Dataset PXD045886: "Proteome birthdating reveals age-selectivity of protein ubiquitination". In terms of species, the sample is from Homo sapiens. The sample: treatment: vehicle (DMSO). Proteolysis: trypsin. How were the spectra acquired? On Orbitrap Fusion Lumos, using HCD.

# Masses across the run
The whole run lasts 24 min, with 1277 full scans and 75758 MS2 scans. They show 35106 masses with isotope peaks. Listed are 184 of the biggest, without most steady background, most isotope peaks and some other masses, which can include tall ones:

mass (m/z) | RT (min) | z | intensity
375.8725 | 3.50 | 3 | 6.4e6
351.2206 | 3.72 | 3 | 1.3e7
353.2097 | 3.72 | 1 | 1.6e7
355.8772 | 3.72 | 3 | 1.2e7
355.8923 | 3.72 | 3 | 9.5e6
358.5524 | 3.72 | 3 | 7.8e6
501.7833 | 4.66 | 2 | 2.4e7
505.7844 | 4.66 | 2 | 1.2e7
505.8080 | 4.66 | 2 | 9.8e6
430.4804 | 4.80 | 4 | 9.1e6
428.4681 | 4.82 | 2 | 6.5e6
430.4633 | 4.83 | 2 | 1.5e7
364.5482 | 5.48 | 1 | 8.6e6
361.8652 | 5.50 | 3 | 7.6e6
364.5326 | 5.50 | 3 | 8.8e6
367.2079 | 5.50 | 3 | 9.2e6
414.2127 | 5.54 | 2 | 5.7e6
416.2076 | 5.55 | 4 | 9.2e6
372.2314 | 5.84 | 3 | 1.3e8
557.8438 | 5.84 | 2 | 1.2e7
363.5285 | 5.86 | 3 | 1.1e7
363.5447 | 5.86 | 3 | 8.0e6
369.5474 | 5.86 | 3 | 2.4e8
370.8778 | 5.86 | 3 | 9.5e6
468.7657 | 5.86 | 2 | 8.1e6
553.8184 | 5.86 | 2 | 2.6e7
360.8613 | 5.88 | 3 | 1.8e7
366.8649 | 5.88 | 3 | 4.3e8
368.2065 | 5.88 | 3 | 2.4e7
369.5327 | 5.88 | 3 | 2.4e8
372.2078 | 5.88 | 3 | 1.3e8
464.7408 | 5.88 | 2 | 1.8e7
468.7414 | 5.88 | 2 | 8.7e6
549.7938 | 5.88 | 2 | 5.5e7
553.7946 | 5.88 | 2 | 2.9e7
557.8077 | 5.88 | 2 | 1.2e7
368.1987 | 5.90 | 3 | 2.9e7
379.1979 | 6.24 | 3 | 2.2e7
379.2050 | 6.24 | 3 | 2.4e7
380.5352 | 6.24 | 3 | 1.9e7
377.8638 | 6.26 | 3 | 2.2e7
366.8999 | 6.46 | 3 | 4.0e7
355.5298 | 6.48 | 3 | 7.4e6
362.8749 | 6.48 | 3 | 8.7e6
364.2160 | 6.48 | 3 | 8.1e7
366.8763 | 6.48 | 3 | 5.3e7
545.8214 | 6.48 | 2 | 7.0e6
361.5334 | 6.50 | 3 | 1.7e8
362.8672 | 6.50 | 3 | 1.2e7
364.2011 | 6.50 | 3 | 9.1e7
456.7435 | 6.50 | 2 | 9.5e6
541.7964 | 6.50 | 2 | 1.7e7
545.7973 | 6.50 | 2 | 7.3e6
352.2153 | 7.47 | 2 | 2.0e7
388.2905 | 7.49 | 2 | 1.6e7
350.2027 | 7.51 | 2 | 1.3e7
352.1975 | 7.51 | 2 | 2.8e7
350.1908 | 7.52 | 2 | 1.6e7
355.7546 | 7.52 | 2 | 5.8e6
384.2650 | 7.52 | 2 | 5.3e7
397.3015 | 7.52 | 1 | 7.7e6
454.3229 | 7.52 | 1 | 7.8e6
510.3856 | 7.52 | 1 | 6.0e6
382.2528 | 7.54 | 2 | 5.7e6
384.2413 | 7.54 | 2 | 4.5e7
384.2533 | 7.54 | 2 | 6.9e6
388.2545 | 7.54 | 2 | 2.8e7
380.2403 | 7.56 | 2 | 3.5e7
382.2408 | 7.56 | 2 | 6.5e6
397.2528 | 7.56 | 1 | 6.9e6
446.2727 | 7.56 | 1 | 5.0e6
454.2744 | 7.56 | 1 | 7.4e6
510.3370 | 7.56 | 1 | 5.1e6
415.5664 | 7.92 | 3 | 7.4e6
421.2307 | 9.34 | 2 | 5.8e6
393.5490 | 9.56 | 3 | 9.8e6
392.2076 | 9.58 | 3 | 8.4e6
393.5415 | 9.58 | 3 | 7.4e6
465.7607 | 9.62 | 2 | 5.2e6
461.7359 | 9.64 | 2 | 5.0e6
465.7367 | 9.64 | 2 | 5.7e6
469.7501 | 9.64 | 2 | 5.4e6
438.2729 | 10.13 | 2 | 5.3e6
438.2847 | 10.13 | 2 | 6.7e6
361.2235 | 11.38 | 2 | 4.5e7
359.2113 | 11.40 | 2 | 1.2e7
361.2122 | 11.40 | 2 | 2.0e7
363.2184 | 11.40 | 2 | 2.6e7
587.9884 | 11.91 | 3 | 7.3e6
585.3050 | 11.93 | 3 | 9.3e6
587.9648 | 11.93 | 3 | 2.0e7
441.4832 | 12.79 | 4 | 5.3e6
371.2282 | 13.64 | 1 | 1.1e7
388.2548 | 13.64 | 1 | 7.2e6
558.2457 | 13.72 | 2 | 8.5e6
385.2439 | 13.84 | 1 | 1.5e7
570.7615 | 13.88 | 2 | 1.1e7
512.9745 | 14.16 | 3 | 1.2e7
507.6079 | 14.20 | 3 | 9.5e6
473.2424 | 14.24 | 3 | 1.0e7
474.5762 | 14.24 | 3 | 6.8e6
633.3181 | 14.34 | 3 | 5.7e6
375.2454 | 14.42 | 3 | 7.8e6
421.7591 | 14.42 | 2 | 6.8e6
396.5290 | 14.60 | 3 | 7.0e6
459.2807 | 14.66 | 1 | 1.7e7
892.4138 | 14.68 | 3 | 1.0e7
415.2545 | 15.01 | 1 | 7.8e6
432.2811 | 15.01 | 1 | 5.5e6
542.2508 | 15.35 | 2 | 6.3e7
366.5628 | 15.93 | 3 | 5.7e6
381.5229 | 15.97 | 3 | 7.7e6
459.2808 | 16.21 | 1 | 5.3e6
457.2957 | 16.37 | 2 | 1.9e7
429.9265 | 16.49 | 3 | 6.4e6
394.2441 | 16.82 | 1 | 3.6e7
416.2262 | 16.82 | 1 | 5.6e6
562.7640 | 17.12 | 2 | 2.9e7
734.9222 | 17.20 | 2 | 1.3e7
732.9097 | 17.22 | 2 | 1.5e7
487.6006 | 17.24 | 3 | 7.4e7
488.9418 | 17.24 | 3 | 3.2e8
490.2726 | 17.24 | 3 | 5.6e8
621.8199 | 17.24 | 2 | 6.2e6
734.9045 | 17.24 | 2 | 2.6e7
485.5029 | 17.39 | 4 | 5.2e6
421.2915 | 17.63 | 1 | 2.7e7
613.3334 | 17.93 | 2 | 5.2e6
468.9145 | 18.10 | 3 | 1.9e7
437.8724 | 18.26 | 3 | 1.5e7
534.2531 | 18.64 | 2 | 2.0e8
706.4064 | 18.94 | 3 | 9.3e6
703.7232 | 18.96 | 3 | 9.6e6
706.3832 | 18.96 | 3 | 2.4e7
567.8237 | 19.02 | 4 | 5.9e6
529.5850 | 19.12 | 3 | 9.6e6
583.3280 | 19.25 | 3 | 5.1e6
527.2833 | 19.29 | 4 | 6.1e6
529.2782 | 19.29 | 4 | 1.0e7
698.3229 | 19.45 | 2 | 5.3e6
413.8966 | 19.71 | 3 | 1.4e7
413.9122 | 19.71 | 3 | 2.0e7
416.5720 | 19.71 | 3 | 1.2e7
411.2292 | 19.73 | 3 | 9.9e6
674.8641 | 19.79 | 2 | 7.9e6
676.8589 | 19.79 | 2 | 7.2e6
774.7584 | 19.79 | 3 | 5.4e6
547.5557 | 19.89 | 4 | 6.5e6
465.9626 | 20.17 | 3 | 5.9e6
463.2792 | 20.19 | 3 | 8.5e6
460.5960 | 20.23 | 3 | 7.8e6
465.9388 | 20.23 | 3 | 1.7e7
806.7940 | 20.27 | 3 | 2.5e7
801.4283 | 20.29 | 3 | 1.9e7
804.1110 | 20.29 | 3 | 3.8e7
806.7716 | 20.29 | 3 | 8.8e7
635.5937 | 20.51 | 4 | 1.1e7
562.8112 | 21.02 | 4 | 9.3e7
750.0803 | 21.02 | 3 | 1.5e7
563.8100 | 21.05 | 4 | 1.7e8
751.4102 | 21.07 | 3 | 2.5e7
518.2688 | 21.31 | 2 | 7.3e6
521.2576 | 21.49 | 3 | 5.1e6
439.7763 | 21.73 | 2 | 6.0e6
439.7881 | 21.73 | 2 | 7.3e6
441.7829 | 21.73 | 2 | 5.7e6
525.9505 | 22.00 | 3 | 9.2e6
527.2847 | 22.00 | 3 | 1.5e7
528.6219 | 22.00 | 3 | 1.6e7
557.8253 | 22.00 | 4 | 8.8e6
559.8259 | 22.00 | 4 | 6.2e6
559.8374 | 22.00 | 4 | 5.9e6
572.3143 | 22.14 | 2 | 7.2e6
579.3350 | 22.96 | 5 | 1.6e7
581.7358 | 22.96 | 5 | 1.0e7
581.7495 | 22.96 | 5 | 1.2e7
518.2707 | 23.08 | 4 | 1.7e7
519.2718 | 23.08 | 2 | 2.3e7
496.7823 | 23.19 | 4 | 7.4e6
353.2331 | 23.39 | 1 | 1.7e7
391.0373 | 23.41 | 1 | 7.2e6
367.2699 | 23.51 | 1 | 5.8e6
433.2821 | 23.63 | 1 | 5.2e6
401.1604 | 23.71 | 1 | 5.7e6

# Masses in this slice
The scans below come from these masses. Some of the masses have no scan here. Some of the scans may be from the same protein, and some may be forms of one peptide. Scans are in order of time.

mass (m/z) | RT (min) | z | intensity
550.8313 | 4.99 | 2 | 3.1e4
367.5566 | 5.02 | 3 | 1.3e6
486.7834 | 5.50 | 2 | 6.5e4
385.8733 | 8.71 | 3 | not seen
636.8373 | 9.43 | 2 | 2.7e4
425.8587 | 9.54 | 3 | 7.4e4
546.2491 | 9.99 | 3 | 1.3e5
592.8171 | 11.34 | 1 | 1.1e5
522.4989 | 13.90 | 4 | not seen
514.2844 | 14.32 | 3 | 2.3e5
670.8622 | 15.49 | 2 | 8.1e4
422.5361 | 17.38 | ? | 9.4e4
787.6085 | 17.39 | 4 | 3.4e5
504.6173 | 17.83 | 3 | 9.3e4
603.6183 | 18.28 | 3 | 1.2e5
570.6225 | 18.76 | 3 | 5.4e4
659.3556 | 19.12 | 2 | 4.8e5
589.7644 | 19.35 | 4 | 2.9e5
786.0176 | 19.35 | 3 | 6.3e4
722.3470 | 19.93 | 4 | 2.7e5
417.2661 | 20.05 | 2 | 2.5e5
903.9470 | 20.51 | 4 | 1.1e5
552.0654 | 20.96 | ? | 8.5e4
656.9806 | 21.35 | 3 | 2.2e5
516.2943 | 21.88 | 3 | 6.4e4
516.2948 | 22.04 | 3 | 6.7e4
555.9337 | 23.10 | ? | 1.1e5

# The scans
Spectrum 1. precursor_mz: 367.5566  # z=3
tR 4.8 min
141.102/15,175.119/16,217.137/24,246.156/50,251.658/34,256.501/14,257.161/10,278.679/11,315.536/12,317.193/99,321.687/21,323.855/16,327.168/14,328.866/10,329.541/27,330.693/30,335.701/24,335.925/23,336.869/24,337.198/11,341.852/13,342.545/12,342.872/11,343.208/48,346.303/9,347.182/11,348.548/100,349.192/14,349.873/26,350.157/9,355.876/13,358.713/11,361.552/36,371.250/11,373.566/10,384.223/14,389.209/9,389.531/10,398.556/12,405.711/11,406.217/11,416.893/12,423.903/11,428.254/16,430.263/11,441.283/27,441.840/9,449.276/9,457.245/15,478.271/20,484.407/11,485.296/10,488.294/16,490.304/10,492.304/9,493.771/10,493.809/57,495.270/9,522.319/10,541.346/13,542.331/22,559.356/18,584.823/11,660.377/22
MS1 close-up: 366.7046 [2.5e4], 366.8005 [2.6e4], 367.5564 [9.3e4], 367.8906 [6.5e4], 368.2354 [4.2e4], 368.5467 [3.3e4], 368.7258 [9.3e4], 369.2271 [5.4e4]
Labelled peaks: {"y1+": 175.119, "y2+": 246.156, "b2+": 257.161, "y3+": 317.193, "y5-H2O++": 321.687, "y5++": 330.693, "precursor-H2O+++": 361.552, "b6-NH3++": 384.223, "b7++": 428.254, "b4+": 441.283, "y8-NH3++": 478.271, "b5+": 542.331, "y5+": 660.377}
Potential peptides:
- KQLATK[GG]AAR	0.99

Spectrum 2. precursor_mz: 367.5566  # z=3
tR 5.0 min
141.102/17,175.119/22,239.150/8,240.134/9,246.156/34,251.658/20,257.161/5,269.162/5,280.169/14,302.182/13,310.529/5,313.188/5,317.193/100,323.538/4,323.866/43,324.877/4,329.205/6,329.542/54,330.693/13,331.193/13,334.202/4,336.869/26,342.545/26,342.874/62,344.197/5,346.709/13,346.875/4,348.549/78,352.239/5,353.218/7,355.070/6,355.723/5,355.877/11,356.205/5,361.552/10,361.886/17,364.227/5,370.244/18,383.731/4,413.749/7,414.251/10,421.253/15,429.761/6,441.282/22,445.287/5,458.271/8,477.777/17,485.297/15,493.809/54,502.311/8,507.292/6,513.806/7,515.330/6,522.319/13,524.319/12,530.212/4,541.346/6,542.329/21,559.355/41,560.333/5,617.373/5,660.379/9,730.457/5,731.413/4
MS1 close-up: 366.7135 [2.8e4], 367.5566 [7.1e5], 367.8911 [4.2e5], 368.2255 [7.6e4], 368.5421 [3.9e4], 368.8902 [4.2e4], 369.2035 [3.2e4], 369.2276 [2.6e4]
Same precursor as scan 1 and at about the same time. Recurring here: scan 1's b2+, b4+, b5+, y1+, y2+, y3+, y5+ and y5++.
Labelled peaks: {"y1+": 175.119, "b2-H2O+": 239.150, "b2-NH3+": 240.134, "y2+": 246.156, "b2+": 257.161, "y4++": 280.169, "internal QLA": 313.188, "y3+": 317.193, "y5++": 330.693, "b3-NH3+": 353.218, "precursor-H2O+++": 361.552, "b3+": 370.244, "b6-H2O++": 383.731, "y7-H2O++": 413.749, "b4+": 441.282, "y8-H2O++": 477.777, "b5-H2O+": 524.319, "b5+": 542.329, "y5+": 660.379, "y6+": 731.413}
Potential peptides:
- KQLATK[GG]AAR	0.99

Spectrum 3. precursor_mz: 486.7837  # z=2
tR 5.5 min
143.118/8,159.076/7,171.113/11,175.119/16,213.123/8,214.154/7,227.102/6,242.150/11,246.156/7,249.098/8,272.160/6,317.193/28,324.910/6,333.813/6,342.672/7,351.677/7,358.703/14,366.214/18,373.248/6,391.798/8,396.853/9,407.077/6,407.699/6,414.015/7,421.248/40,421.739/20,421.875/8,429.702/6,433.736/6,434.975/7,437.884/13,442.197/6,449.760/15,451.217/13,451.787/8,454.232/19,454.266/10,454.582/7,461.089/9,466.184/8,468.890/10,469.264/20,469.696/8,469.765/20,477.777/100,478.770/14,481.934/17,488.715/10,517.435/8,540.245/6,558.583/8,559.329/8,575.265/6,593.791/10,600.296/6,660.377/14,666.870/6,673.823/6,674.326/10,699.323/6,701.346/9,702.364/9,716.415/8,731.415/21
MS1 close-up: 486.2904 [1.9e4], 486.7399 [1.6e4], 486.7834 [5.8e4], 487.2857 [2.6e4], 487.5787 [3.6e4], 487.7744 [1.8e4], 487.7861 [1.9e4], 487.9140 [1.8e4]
Against scan 1, the neutral mass is about 128.10 Da lighter. Shared peaks include that scan's y1+, y2+, y3+ and y5+.
Labelled peaks: {"y1+": 175.119, "a2+": 214.154, "b2+": 242.150, "y2+": 246.156, "y3+": 317.193, "y6++": 366.214, "precursor-H2O++": 477.777, "y4+": 559.329, "y5+": 660.377, "y6+": 731.415}
Potential peptides:
- QLATK[GG]AAR	0.99

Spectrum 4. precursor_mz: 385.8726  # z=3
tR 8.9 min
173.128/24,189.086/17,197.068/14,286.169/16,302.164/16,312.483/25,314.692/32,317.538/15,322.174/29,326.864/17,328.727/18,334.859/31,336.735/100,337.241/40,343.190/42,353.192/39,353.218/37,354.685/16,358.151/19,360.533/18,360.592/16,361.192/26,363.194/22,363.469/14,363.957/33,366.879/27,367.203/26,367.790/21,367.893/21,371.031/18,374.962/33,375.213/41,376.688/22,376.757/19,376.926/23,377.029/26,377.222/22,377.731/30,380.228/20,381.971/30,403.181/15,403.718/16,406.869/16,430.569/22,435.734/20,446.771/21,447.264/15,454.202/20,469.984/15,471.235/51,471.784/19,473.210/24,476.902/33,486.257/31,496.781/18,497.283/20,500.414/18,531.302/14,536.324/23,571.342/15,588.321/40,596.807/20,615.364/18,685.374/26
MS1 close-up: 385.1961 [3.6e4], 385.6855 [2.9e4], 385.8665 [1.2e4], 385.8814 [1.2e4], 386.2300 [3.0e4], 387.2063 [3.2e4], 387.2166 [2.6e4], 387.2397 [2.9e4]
Labelled peaks: {"y5++": 343.190, "b3+": 358.151, "b4+": 471.235, "y3+": 531.302, "y4+": 588.321, "y5+": 685.374}
Potential peptides:
- HGYIPGK[GG]NR	0.90

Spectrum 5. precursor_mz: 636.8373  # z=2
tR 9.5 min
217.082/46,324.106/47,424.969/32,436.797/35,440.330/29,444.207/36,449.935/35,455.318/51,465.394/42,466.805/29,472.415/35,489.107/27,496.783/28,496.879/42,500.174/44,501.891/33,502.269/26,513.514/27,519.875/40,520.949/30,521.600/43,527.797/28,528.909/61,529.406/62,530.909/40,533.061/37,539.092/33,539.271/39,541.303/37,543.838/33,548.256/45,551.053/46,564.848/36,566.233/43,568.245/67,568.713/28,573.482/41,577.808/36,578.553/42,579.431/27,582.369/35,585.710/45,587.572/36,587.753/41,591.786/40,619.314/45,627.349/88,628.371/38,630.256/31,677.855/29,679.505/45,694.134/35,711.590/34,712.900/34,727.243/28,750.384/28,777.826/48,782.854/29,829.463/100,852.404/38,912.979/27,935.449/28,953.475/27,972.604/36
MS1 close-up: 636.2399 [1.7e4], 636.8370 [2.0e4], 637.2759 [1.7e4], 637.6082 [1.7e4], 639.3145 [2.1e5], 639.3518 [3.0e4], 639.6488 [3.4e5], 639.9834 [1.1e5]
Labelled peaks: {"b2+": 217.082, "b4+": 444.207, "y6+": 829.463, "b8-NH3+": 953.475}
Potential peptides:
- DTINGLNK[GG]QR	0.60

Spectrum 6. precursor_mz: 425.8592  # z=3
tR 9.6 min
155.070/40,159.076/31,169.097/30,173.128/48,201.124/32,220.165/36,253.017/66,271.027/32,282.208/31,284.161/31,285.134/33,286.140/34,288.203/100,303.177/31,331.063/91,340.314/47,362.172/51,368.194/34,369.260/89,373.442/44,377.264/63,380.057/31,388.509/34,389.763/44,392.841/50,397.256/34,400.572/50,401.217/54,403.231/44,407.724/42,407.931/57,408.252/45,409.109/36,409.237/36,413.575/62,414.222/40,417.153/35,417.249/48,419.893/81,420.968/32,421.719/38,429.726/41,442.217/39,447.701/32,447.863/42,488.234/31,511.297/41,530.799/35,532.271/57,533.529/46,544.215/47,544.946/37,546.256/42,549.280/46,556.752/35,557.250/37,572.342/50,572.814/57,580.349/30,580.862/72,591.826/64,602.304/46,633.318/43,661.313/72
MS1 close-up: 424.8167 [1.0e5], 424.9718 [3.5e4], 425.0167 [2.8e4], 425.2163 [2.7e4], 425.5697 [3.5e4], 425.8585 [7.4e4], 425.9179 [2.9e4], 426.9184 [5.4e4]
Labelled peaks: {"y2+": 288.203, "y3+": 403.231, "y4+": 532.271, "b4+": 544.215, "y9++": 556.752, "y9++ M+1": 557.250, "y5+": 661.313}
Potential peptides:
- YDHQAEEDLR	0.90

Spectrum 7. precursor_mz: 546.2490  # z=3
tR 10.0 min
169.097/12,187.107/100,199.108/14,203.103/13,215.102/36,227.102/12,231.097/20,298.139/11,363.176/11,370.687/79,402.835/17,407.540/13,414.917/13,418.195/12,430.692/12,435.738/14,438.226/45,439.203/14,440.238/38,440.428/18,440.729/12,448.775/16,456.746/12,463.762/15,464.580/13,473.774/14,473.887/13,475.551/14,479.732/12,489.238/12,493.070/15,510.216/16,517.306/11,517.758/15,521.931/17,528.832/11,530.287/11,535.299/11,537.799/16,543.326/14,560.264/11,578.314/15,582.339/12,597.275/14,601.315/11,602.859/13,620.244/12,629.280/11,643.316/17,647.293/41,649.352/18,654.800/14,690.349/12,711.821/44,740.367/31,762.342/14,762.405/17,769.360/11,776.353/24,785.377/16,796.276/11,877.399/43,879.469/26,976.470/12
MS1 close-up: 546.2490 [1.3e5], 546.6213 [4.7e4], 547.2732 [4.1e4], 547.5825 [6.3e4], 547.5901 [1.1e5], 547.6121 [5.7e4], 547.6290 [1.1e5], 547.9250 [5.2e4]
Labelled peaks: {"a2+": 187.107, "b2+": 215.102, "b3-H2O+": 298.139, "y6-NH3++": 430.692, "y6++": 439.203, "y7-H2O++": 479.732, "y11++": 711.821, "y5+": 776.353, "y6+": 877.399, "y7+": 976.470}
Potential peptides:
- DVTEESVTEDDK[GG]R	0.90

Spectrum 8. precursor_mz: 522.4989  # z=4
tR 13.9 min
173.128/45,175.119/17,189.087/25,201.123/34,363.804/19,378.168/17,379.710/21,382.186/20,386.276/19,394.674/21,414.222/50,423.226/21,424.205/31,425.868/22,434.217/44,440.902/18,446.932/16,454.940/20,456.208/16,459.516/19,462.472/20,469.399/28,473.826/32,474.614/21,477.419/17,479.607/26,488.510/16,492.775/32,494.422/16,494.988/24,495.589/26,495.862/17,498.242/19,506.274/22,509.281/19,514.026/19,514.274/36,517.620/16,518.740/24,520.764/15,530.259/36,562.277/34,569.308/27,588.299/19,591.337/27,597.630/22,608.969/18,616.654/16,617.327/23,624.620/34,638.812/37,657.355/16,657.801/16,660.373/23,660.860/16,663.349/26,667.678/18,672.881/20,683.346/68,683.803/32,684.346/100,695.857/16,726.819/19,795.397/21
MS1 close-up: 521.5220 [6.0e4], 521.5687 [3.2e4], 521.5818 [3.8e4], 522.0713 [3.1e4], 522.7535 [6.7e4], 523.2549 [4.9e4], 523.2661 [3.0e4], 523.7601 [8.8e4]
Labelled peaks: no ion series assigned
Potential peptides: unknown

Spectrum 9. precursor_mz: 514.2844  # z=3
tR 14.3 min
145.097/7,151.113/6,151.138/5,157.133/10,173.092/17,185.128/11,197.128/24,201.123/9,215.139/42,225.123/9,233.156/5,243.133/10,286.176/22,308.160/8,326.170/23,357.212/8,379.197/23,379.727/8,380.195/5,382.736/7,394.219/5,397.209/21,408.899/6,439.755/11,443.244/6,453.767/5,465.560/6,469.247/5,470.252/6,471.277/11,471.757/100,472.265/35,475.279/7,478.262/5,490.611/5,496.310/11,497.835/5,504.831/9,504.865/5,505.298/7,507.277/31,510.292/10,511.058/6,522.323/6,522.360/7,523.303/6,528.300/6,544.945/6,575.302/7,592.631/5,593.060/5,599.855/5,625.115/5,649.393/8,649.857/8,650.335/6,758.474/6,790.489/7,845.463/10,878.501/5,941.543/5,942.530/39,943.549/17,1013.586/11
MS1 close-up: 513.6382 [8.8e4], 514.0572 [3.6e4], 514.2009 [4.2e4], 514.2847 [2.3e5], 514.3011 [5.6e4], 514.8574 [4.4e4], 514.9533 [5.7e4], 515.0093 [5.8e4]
Labelled peaks: {"y1+": 151.138, "internal TLA": 286.176, "b3-H2O+": 326.170, "b4-H2O+": 397.209, "y8++": 471.757, "y9++": 507.277, "b5-H2O+": 510.292, "b5+": 528.300, "y7+": 845.463}
Potential peptides:
- ETLALAPEPEPLEK[Label:2H(4)]	0.50

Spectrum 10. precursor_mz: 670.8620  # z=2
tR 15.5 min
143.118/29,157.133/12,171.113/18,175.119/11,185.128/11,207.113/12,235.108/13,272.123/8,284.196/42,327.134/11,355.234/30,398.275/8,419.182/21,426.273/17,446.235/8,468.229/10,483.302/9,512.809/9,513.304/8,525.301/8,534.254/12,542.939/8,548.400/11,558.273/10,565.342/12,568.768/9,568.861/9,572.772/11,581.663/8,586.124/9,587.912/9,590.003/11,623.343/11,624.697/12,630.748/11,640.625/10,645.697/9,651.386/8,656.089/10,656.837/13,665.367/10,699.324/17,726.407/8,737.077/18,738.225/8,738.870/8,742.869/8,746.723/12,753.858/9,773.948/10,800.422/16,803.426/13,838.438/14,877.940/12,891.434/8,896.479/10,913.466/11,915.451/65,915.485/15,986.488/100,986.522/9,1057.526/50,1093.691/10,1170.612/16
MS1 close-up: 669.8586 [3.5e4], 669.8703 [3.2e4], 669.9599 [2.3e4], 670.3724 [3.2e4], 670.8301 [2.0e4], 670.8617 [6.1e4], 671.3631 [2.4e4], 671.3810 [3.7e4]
Labelled peaks: no ion series assigned
Potential peptides: no reliable match

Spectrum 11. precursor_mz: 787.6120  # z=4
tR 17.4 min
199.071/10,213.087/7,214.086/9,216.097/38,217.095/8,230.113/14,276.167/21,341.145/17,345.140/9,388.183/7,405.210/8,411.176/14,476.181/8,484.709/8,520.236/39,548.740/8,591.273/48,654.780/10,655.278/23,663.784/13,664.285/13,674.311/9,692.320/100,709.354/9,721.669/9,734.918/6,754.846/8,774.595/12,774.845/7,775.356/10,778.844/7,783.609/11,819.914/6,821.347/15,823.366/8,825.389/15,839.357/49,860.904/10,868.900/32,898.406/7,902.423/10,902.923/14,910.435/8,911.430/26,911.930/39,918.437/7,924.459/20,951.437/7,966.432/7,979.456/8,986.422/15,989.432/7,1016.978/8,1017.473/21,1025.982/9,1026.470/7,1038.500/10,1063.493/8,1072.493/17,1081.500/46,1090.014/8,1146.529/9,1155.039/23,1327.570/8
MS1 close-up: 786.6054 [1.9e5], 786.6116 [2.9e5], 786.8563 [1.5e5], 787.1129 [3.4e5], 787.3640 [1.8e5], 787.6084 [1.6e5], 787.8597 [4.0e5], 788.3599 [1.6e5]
Labelled peaks: {"y26++++": 754.846, "y14++": 825.389, "y15++": 860.904, "y17-NH3++": 966.432, "b23-NH3++": 1327.570}
Potential peptides:
- MINHDSEKEDIDAESSFSLNM[Oxidation]NFSSKR	0.30

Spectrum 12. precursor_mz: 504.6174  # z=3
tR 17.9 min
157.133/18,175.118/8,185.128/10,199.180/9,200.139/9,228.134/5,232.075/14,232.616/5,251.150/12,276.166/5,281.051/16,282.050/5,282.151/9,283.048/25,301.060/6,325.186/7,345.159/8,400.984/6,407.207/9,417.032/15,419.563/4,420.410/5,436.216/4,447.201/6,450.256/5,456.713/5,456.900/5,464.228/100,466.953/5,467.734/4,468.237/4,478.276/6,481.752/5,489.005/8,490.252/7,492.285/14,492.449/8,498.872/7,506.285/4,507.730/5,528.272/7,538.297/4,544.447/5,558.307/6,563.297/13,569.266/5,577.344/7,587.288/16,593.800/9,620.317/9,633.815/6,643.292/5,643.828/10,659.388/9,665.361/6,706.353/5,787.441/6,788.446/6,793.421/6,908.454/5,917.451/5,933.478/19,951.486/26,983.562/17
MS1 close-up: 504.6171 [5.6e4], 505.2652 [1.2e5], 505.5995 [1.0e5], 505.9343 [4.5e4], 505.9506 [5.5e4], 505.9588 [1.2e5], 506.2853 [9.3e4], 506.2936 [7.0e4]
Labelled peaks: {"a2+": 157.133, "y1+": 175.118, "b2+": 185.128, "y9+++": 419.563, "y7++": 492.285, "y4+": 659.388, "y5+": 787.441, "y7+": 983.562}
Potential peptides:
- ALAC[Carbamidomethyl]IPVQELK[GG]R	0.90
Probable second peptide in the scan: NLLHVTDTGVGMTR, 3+, precursor 505.27. Ions: b2+ 228.134, y2+ 276.166, y3+ 407.207, y4+ 464.228, b4+ 478.276, y5+ 563.297, b5+ 577.344, y6+ 620.317, b7+ 793.421, b9+ 951.486

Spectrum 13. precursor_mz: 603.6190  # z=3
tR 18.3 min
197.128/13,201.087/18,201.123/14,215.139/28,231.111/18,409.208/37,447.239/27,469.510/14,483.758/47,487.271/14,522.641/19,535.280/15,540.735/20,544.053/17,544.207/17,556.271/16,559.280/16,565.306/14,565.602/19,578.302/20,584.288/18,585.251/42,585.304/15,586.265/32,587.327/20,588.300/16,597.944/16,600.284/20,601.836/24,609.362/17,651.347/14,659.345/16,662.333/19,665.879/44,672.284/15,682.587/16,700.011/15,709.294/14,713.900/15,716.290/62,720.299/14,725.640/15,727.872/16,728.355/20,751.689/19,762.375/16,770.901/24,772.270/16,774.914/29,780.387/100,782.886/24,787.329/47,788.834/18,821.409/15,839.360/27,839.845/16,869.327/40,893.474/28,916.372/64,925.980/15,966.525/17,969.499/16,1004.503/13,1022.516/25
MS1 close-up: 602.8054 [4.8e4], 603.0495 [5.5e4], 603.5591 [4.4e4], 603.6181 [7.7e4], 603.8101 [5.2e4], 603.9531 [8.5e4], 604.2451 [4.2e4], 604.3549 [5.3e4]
Labelled peaks: {"y3+": 409.208, "y6++": 447.239, "internal PDMAE": 544.207, "b5+": 585.251, "precursor-NH3+++": 597.944, "y4+": 651.347, "b6+": 716.290, "y5-H2O+": 762.375, "y5+": 780.387, "y12++": 782.886, "b7+": 787.329, "y6+": 893.474, "b8+": 916.372, "y7-H2O+": 1004.503, "y7+": 1022.516}
Potential peptides:
- [Acetyl]-SDKPDMAEIEK[GG]FDK	0.98

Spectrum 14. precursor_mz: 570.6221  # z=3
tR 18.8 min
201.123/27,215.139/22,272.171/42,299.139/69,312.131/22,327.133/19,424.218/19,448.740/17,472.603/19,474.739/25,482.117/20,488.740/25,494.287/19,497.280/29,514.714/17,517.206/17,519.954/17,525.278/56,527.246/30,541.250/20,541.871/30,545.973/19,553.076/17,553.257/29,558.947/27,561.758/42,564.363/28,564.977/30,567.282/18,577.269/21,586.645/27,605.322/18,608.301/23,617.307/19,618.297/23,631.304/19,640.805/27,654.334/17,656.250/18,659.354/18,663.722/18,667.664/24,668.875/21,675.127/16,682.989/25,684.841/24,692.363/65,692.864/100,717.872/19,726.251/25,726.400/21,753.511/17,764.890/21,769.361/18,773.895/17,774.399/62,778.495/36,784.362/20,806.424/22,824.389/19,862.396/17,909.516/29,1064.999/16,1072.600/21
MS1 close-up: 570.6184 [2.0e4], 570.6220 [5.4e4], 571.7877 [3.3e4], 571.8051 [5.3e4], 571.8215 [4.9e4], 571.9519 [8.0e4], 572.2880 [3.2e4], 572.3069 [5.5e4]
Labelled peaks: {"a2+": 299.139, "b2+": 327.133, "b8++": 517.206, "y5+": 564.363, "y12++": 692.363, "y12++ M+1": 692.864, "y13-H2O++": 764.890, "y13++": 773.895, "y7+": 778.495, "y9+": 1072.600}
Potential peptides:
- YYSSHYMTLVVQSK[Label:2H(4)]	0.99

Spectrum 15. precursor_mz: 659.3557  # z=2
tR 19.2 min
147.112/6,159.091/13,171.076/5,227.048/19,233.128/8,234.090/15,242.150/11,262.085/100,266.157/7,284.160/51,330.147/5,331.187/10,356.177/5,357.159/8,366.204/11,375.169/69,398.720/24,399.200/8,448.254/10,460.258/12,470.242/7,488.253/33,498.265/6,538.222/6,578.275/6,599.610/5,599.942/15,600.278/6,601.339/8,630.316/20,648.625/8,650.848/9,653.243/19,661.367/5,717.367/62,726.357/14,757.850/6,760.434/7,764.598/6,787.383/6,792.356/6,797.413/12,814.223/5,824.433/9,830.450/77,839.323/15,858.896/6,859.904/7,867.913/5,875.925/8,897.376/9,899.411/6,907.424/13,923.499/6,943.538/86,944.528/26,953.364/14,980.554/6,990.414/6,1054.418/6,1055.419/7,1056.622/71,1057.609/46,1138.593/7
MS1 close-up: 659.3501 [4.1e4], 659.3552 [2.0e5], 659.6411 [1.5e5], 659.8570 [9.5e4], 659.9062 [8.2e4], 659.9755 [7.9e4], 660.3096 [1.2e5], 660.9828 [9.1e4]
Labelled peaks: {"a2+": 234.090, "b2+": 262.085, "b3-H2O+": 357.159, "b3+": 375.169, "a4+": 460.258, "b4-H2O+": 470.242, "b4+": 488.253, "b5+": 601.339, "y6+": 717.367, "y7+": 830.450, "y8+": 943.538, "y9+": 1056.622}
Potential peptides:
- TC[Carbamidomethyl]LLISYTTNK[Label:2H(4)]	0.65

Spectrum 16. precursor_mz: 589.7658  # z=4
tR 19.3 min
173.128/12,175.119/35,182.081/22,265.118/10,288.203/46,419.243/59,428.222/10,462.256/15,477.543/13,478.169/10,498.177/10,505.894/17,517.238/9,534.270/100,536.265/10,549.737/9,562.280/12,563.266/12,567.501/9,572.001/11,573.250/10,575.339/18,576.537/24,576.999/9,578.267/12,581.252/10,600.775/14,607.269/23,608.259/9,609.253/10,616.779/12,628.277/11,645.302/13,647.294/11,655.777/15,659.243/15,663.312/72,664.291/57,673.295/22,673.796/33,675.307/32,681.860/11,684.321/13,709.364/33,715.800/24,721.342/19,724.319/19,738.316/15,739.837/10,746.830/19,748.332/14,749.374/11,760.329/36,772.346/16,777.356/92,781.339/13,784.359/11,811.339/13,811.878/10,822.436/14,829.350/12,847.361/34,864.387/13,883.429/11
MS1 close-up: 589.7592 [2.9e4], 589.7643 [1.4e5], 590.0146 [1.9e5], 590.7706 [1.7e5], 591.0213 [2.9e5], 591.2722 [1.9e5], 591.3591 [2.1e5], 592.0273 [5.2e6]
Labelled peaks: {"y1+": 175.119, "a2+": 265.118, "y2+": 288.203, "y3+": 419.243, "internal HDMN": 498.177, "b3-H2O+": 517.238, "y4+": 534.270, "b9-H2O++": 607.269, "b14+++": 608.259, "y5-H2O+": 645.302, "y5+": 663.312, "b4+": 664.291, "b10++": 673.295, "b10++ M+1": 673.796, "b11-NH3++": 738.316, "b11++": 746.830, "y6-NH3+": 760.329, "y6+": 777.356, "b12-H2O++": 781.339, "b13++": 847.361, "y7+": 864.387}
Potential peptides:
- EYK[GG]EAIHDMNFSNEDMIR	0.99

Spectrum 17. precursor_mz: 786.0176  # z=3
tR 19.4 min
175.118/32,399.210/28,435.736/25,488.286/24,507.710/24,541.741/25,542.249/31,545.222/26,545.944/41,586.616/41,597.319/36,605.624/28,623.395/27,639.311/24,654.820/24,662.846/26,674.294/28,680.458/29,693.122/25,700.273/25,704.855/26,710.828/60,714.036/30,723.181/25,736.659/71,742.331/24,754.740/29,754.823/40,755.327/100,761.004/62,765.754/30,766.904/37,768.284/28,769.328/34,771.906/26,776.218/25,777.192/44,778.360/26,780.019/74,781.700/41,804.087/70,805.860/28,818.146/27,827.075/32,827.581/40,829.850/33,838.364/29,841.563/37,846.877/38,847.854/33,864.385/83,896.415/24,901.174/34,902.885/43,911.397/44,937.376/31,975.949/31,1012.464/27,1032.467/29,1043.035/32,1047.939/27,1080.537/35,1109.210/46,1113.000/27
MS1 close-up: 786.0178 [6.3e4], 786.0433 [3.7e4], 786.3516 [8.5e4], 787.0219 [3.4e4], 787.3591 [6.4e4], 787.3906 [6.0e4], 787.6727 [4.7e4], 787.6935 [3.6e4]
Labelled peaks: {"y1+": 175.118, "b8-H2O++": 541.741, "y12++": 754.823, "precursor-H2O+++": 780.019, "b13-H2O++": 838.364, "y14++": 846.877, "y7+": 864.385, "b14-H2O++": 902.885, "y15++": 911.397, "y16++": 1032.467}
Potential peptides:
- EYK[GG]EAIHDMNFSNEDMIR	0.90

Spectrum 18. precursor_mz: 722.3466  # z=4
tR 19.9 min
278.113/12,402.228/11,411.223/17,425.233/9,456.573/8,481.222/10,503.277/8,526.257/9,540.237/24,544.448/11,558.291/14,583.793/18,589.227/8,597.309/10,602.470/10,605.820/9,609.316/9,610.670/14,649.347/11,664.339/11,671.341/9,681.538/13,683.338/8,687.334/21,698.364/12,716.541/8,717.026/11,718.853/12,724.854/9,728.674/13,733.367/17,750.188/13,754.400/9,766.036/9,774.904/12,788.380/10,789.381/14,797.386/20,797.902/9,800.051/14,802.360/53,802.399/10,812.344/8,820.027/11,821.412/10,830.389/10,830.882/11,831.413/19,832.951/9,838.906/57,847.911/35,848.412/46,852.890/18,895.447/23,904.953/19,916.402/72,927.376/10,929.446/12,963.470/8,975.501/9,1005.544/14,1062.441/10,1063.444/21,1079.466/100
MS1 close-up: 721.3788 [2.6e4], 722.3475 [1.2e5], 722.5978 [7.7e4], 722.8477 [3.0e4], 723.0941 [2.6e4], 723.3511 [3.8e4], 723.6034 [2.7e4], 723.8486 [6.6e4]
Labelled peaks: {"internal YN": 278.113, "y3+": 411.223, "b8++": 503.277, "y8++": 540.237, "y4+": 558.291, "b6+": 664.339, "y5+": 687.334, "b13-H2O++": 788.380, "b13++": 797.386, "y6+": 802.360, "b14-H2O++": 838.906, "b14++": 847.911, "b14++ M+1": 848.412, "y14-NH3++": 852.890, "b15-H2O++": 895.447, "y7+": 916.402, "b8+": 1005.544, "y8-NH3+": 1062.441, "y8+": 1079.466}
Potential peptides:
- IDAHLNK[GG]VC[Carbamidomethyl]PTTETIYNDEFYTK	0.90

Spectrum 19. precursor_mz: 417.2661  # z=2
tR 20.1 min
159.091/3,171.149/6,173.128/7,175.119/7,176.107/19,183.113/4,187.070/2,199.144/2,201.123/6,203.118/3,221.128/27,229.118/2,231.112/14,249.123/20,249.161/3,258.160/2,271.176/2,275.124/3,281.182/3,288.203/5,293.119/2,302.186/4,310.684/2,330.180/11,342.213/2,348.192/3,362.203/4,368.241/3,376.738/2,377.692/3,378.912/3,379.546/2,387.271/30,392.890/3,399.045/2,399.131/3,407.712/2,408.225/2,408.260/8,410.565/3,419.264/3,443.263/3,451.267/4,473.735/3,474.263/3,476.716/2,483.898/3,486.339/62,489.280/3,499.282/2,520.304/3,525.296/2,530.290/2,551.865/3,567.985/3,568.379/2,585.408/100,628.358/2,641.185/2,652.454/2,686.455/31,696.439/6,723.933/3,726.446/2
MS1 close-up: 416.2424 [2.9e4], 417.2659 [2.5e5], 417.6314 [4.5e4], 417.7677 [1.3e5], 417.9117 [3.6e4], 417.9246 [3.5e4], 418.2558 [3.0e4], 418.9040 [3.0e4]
Labelled peaks: {"internal VV-CO": 171.149, "internal TV-CO": 173.128, "y1+": 175.119, "internal TV-H2O": 183.113, "internal VV": 199.144, "internal TV": 201.123, "a2+": 221.128, "b2-H2O+": 231.112, "b2+": 249.123, "y2-NH3+": 271.176, "y2+": 288.203, "b3-H2O+": 330.180, "b3+": 348.192, "y3+": 387.271, "precursor-H2O++": 408.260, "y4+": 486.339, "y5-NH3+": 568.379, "y5+": 585.408, "y6+": 686.455}
Potential peptides:
- FTVVVLR	0.95

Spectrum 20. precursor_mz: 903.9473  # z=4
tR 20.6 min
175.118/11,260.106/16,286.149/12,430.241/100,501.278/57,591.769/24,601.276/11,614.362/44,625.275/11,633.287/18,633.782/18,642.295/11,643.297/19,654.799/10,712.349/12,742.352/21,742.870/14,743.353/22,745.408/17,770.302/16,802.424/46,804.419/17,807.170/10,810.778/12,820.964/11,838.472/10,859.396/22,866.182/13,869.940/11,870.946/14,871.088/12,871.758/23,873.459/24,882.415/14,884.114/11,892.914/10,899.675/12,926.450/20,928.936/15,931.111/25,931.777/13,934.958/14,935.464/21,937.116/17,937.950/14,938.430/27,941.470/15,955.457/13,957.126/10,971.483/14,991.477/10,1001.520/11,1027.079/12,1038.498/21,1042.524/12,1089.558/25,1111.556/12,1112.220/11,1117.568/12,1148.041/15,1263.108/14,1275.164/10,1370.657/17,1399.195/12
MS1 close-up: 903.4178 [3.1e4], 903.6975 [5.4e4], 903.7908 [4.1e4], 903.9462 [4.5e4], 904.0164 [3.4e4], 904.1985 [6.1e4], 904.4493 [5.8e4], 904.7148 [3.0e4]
Labelled peaks: {"y1+": 175.118, "b2+": 260.106, "y4+": 430.241, "y5+": 501.278, "y6+": 614.362, "y7+": 745.408, "y8+": 802.424, "b23+++": 871.088, "y9+": 873.459, "y18++": 882.415, "y26+++": 884.114, "y19-NH3++": 937.950, "y10+": 1001.520, "y27++": 1399.195}
Potential peptides:
- MQTDK[GG]PFDQTTISLQM[Oxidation]GTNKGASQAGMLAPGTR selected as M+1	0.70
- MQTDKPFDQTTISLQM[Oxidation]GTNK[GG]GASQAGMLAPGTR selected as M+1	0.15

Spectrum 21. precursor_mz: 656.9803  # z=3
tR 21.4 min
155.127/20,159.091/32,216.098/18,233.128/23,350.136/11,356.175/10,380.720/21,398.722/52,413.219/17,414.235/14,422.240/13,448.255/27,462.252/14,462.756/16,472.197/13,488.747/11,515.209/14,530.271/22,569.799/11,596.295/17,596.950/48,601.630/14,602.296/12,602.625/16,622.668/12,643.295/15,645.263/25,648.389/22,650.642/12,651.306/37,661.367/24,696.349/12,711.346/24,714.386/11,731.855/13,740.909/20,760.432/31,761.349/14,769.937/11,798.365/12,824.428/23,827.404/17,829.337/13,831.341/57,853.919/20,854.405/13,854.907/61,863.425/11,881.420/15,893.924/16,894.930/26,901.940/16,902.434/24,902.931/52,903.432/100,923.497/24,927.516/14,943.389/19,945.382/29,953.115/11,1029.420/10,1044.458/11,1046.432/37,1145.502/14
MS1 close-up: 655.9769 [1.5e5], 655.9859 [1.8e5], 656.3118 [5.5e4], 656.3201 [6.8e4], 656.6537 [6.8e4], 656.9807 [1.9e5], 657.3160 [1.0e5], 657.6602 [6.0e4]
Labelled peaks: no ion series assigned
Potential peptides: not identified

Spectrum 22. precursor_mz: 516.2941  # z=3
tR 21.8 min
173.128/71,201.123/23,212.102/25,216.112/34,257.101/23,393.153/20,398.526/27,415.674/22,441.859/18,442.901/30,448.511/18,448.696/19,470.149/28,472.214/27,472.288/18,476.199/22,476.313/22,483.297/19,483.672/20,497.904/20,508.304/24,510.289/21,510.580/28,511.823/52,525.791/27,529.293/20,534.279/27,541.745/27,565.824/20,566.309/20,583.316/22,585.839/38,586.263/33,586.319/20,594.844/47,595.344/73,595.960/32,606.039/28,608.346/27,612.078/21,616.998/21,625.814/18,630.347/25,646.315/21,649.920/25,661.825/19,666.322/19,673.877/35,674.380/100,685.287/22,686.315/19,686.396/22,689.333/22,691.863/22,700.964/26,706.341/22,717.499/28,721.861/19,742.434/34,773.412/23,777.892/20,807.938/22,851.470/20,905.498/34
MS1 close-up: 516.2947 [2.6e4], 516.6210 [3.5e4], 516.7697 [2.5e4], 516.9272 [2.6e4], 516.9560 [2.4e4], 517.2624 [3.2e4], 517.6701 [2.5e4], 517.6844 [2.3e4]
Labelled peaks: {"a2+": 173.128, "b2+": 201.123, "precursor-H2O+++": 510.289, "b6+": 529.293, "y10++": 594.844, "b12++": 630.347, "y12++": 673.877, "y6+": 742.434, "y7+": 905.498}
Potential peptides:
- LSSAGLIYLHFGHK[Label:2H(4)]	0.30

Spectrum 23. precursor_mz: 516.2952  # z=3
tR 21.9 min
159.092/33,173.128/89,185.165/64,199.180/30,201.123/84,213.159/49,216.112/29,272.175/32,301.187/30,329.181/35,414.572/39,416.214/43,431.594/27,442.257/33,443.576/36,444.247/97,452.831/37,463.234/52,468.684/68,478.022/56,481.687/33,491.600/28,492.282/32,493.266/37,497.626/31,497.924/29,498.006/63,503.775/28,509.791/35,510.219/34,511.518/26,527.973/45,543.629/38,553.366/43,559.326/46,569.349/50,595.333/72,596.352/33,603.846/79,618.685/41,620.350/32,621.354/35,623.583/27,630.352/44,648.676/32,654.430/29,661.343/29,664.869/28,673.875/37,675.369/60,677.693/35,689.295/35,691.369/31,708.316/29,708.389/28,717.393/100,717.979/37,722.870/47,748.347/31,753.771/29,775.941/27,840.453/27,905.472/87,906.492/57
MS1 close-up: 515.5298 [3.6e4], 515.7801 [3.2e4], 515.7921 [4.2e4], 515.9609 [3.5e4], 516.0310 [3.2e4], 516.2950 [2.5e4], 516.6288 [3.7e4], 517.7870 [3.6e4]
Labelled peaks: {"a2+": 173.128, "b2+": 201.123, "b5+": 416.214, "y4+": 492.282, "y8++": 509.791, "b12++": 630.352, "y12-H2O++": 664.869, "y12++": 673.875, "y13-H2O++": 708.389, "y13++": 717.393}
Potential peptides:
- LSSAGLIYLHFGHK[Label:2H(4)]	0.45

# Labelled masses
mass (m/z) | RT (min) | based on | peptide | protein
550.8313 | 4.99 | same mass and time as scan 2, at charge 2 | KQLATK[GG]AAR | H3-3A (or a close relative)
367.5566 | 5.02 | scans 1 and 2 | KQLATK[GG]AAR | H3-3A (or a close relative)
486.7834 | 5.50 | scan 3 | QLATK[GG]AAR | H3-3A (or a close relative)
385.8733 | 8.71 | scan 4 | HGYIPGK[GG]NR | CORO1C
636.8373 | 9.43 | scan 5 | DTINGLNK[GG]QR (uncertain) | NGLY1, if the peptide is right
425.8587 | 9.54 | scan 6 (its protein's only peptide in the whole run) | YDHQAEEDLR | CNN3 (rests on one peptide)
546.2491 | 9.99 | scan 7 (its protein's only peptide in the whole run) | DVTEESVTEDDK[GG]R | OCC1 (rests on one peptide)
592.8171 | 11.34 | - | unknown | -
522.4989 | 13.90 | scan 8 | unknown | -
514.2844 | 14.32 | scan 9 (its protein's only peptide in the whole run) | ETLALAPEPEPLEK[Label:2H(4)] (uncertain) | ATG16L2, if the peptide is right (rests on one peptide)
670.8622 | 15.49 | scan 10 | unknown | -
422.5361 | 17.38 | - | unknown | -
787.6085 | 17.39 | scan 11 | MINHDSEKEDIDAESSFSLNM[Oxidation]NFSSKR (only a guess) | -
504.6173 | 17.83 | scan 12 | ALAC[Carbamidomethyl]IPVQELK[GG]R | NGLY1
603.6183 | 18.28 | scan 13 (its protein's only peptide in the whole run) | [Acetyl]-SDKPDMAEIEK[GG]FDK | TMSB4X (rests on one peptide)
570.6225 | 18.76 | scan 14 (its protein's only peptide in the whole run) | YYSSHYMTLVVQSK[Label:2H(4)] | NRDC (rests on one peptide)
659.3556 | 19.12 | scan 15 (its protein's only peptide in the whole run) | TC[Carbamidomethyl]LLISYTTNK[Label:2H(4)] (uncertain) | CDC42, if the peptide is right (rests on one peptide)
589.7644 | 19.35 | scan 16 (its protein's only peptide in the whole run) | EYK[GG]EAIHDMNFSNEDMIR | TCEAL4 (rests on one peptide)
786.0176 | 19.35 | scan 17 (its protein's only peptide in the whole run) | EYK[GG]EAIHDMNFSNEDMIR | TCEAL4 (rests on one peptide)
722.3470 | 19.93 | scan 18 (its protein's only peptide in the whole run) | IDAHLNK[GG]VC[Carbamidomethyl]PTTETIYNDEFYTK | UBA6 (rests on one peptide)
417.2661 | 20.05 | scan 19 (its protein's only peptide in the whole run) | FTVVVLR | PLA2G4A (rests on one peptide)
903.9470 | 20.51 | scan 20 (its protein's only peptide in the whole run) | MQTDK[GG]PFDQTTISLQM[Oxidation]GTNKGASQAGMLAPGTR selected as M+1 (site uncertain) | CNN3 (rests on one peptide)
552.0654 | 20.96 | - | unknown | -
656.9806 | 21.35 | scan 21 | unknown | -
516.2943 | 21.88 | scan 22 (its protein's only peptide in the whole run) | LSSAGLIYLHFGHK[Label:2H(4)] (only a guess) | MYG1, if the peptide is right (rests on one peptide)
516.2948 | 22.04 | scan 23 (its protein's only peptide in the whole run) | LSSAGLIYLHFGHK[Label:2H(4)] (only a guess) | MYG1, if the peptide is right (rests on one peptide)
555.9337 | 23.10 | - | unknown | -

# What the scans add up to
- Scans 1, 2 and 3: 2 peptides of Histone H3.3 (H3-3A, P84243). These scans cover residues 19-27 of its 136 residues. Each could also come from a close relative.
- Scans 6 and 20: 2 peptides of Calponin-3 (CNN3, Q15417). These scans cover residues 24-33 and 193-225 of its 329 residues.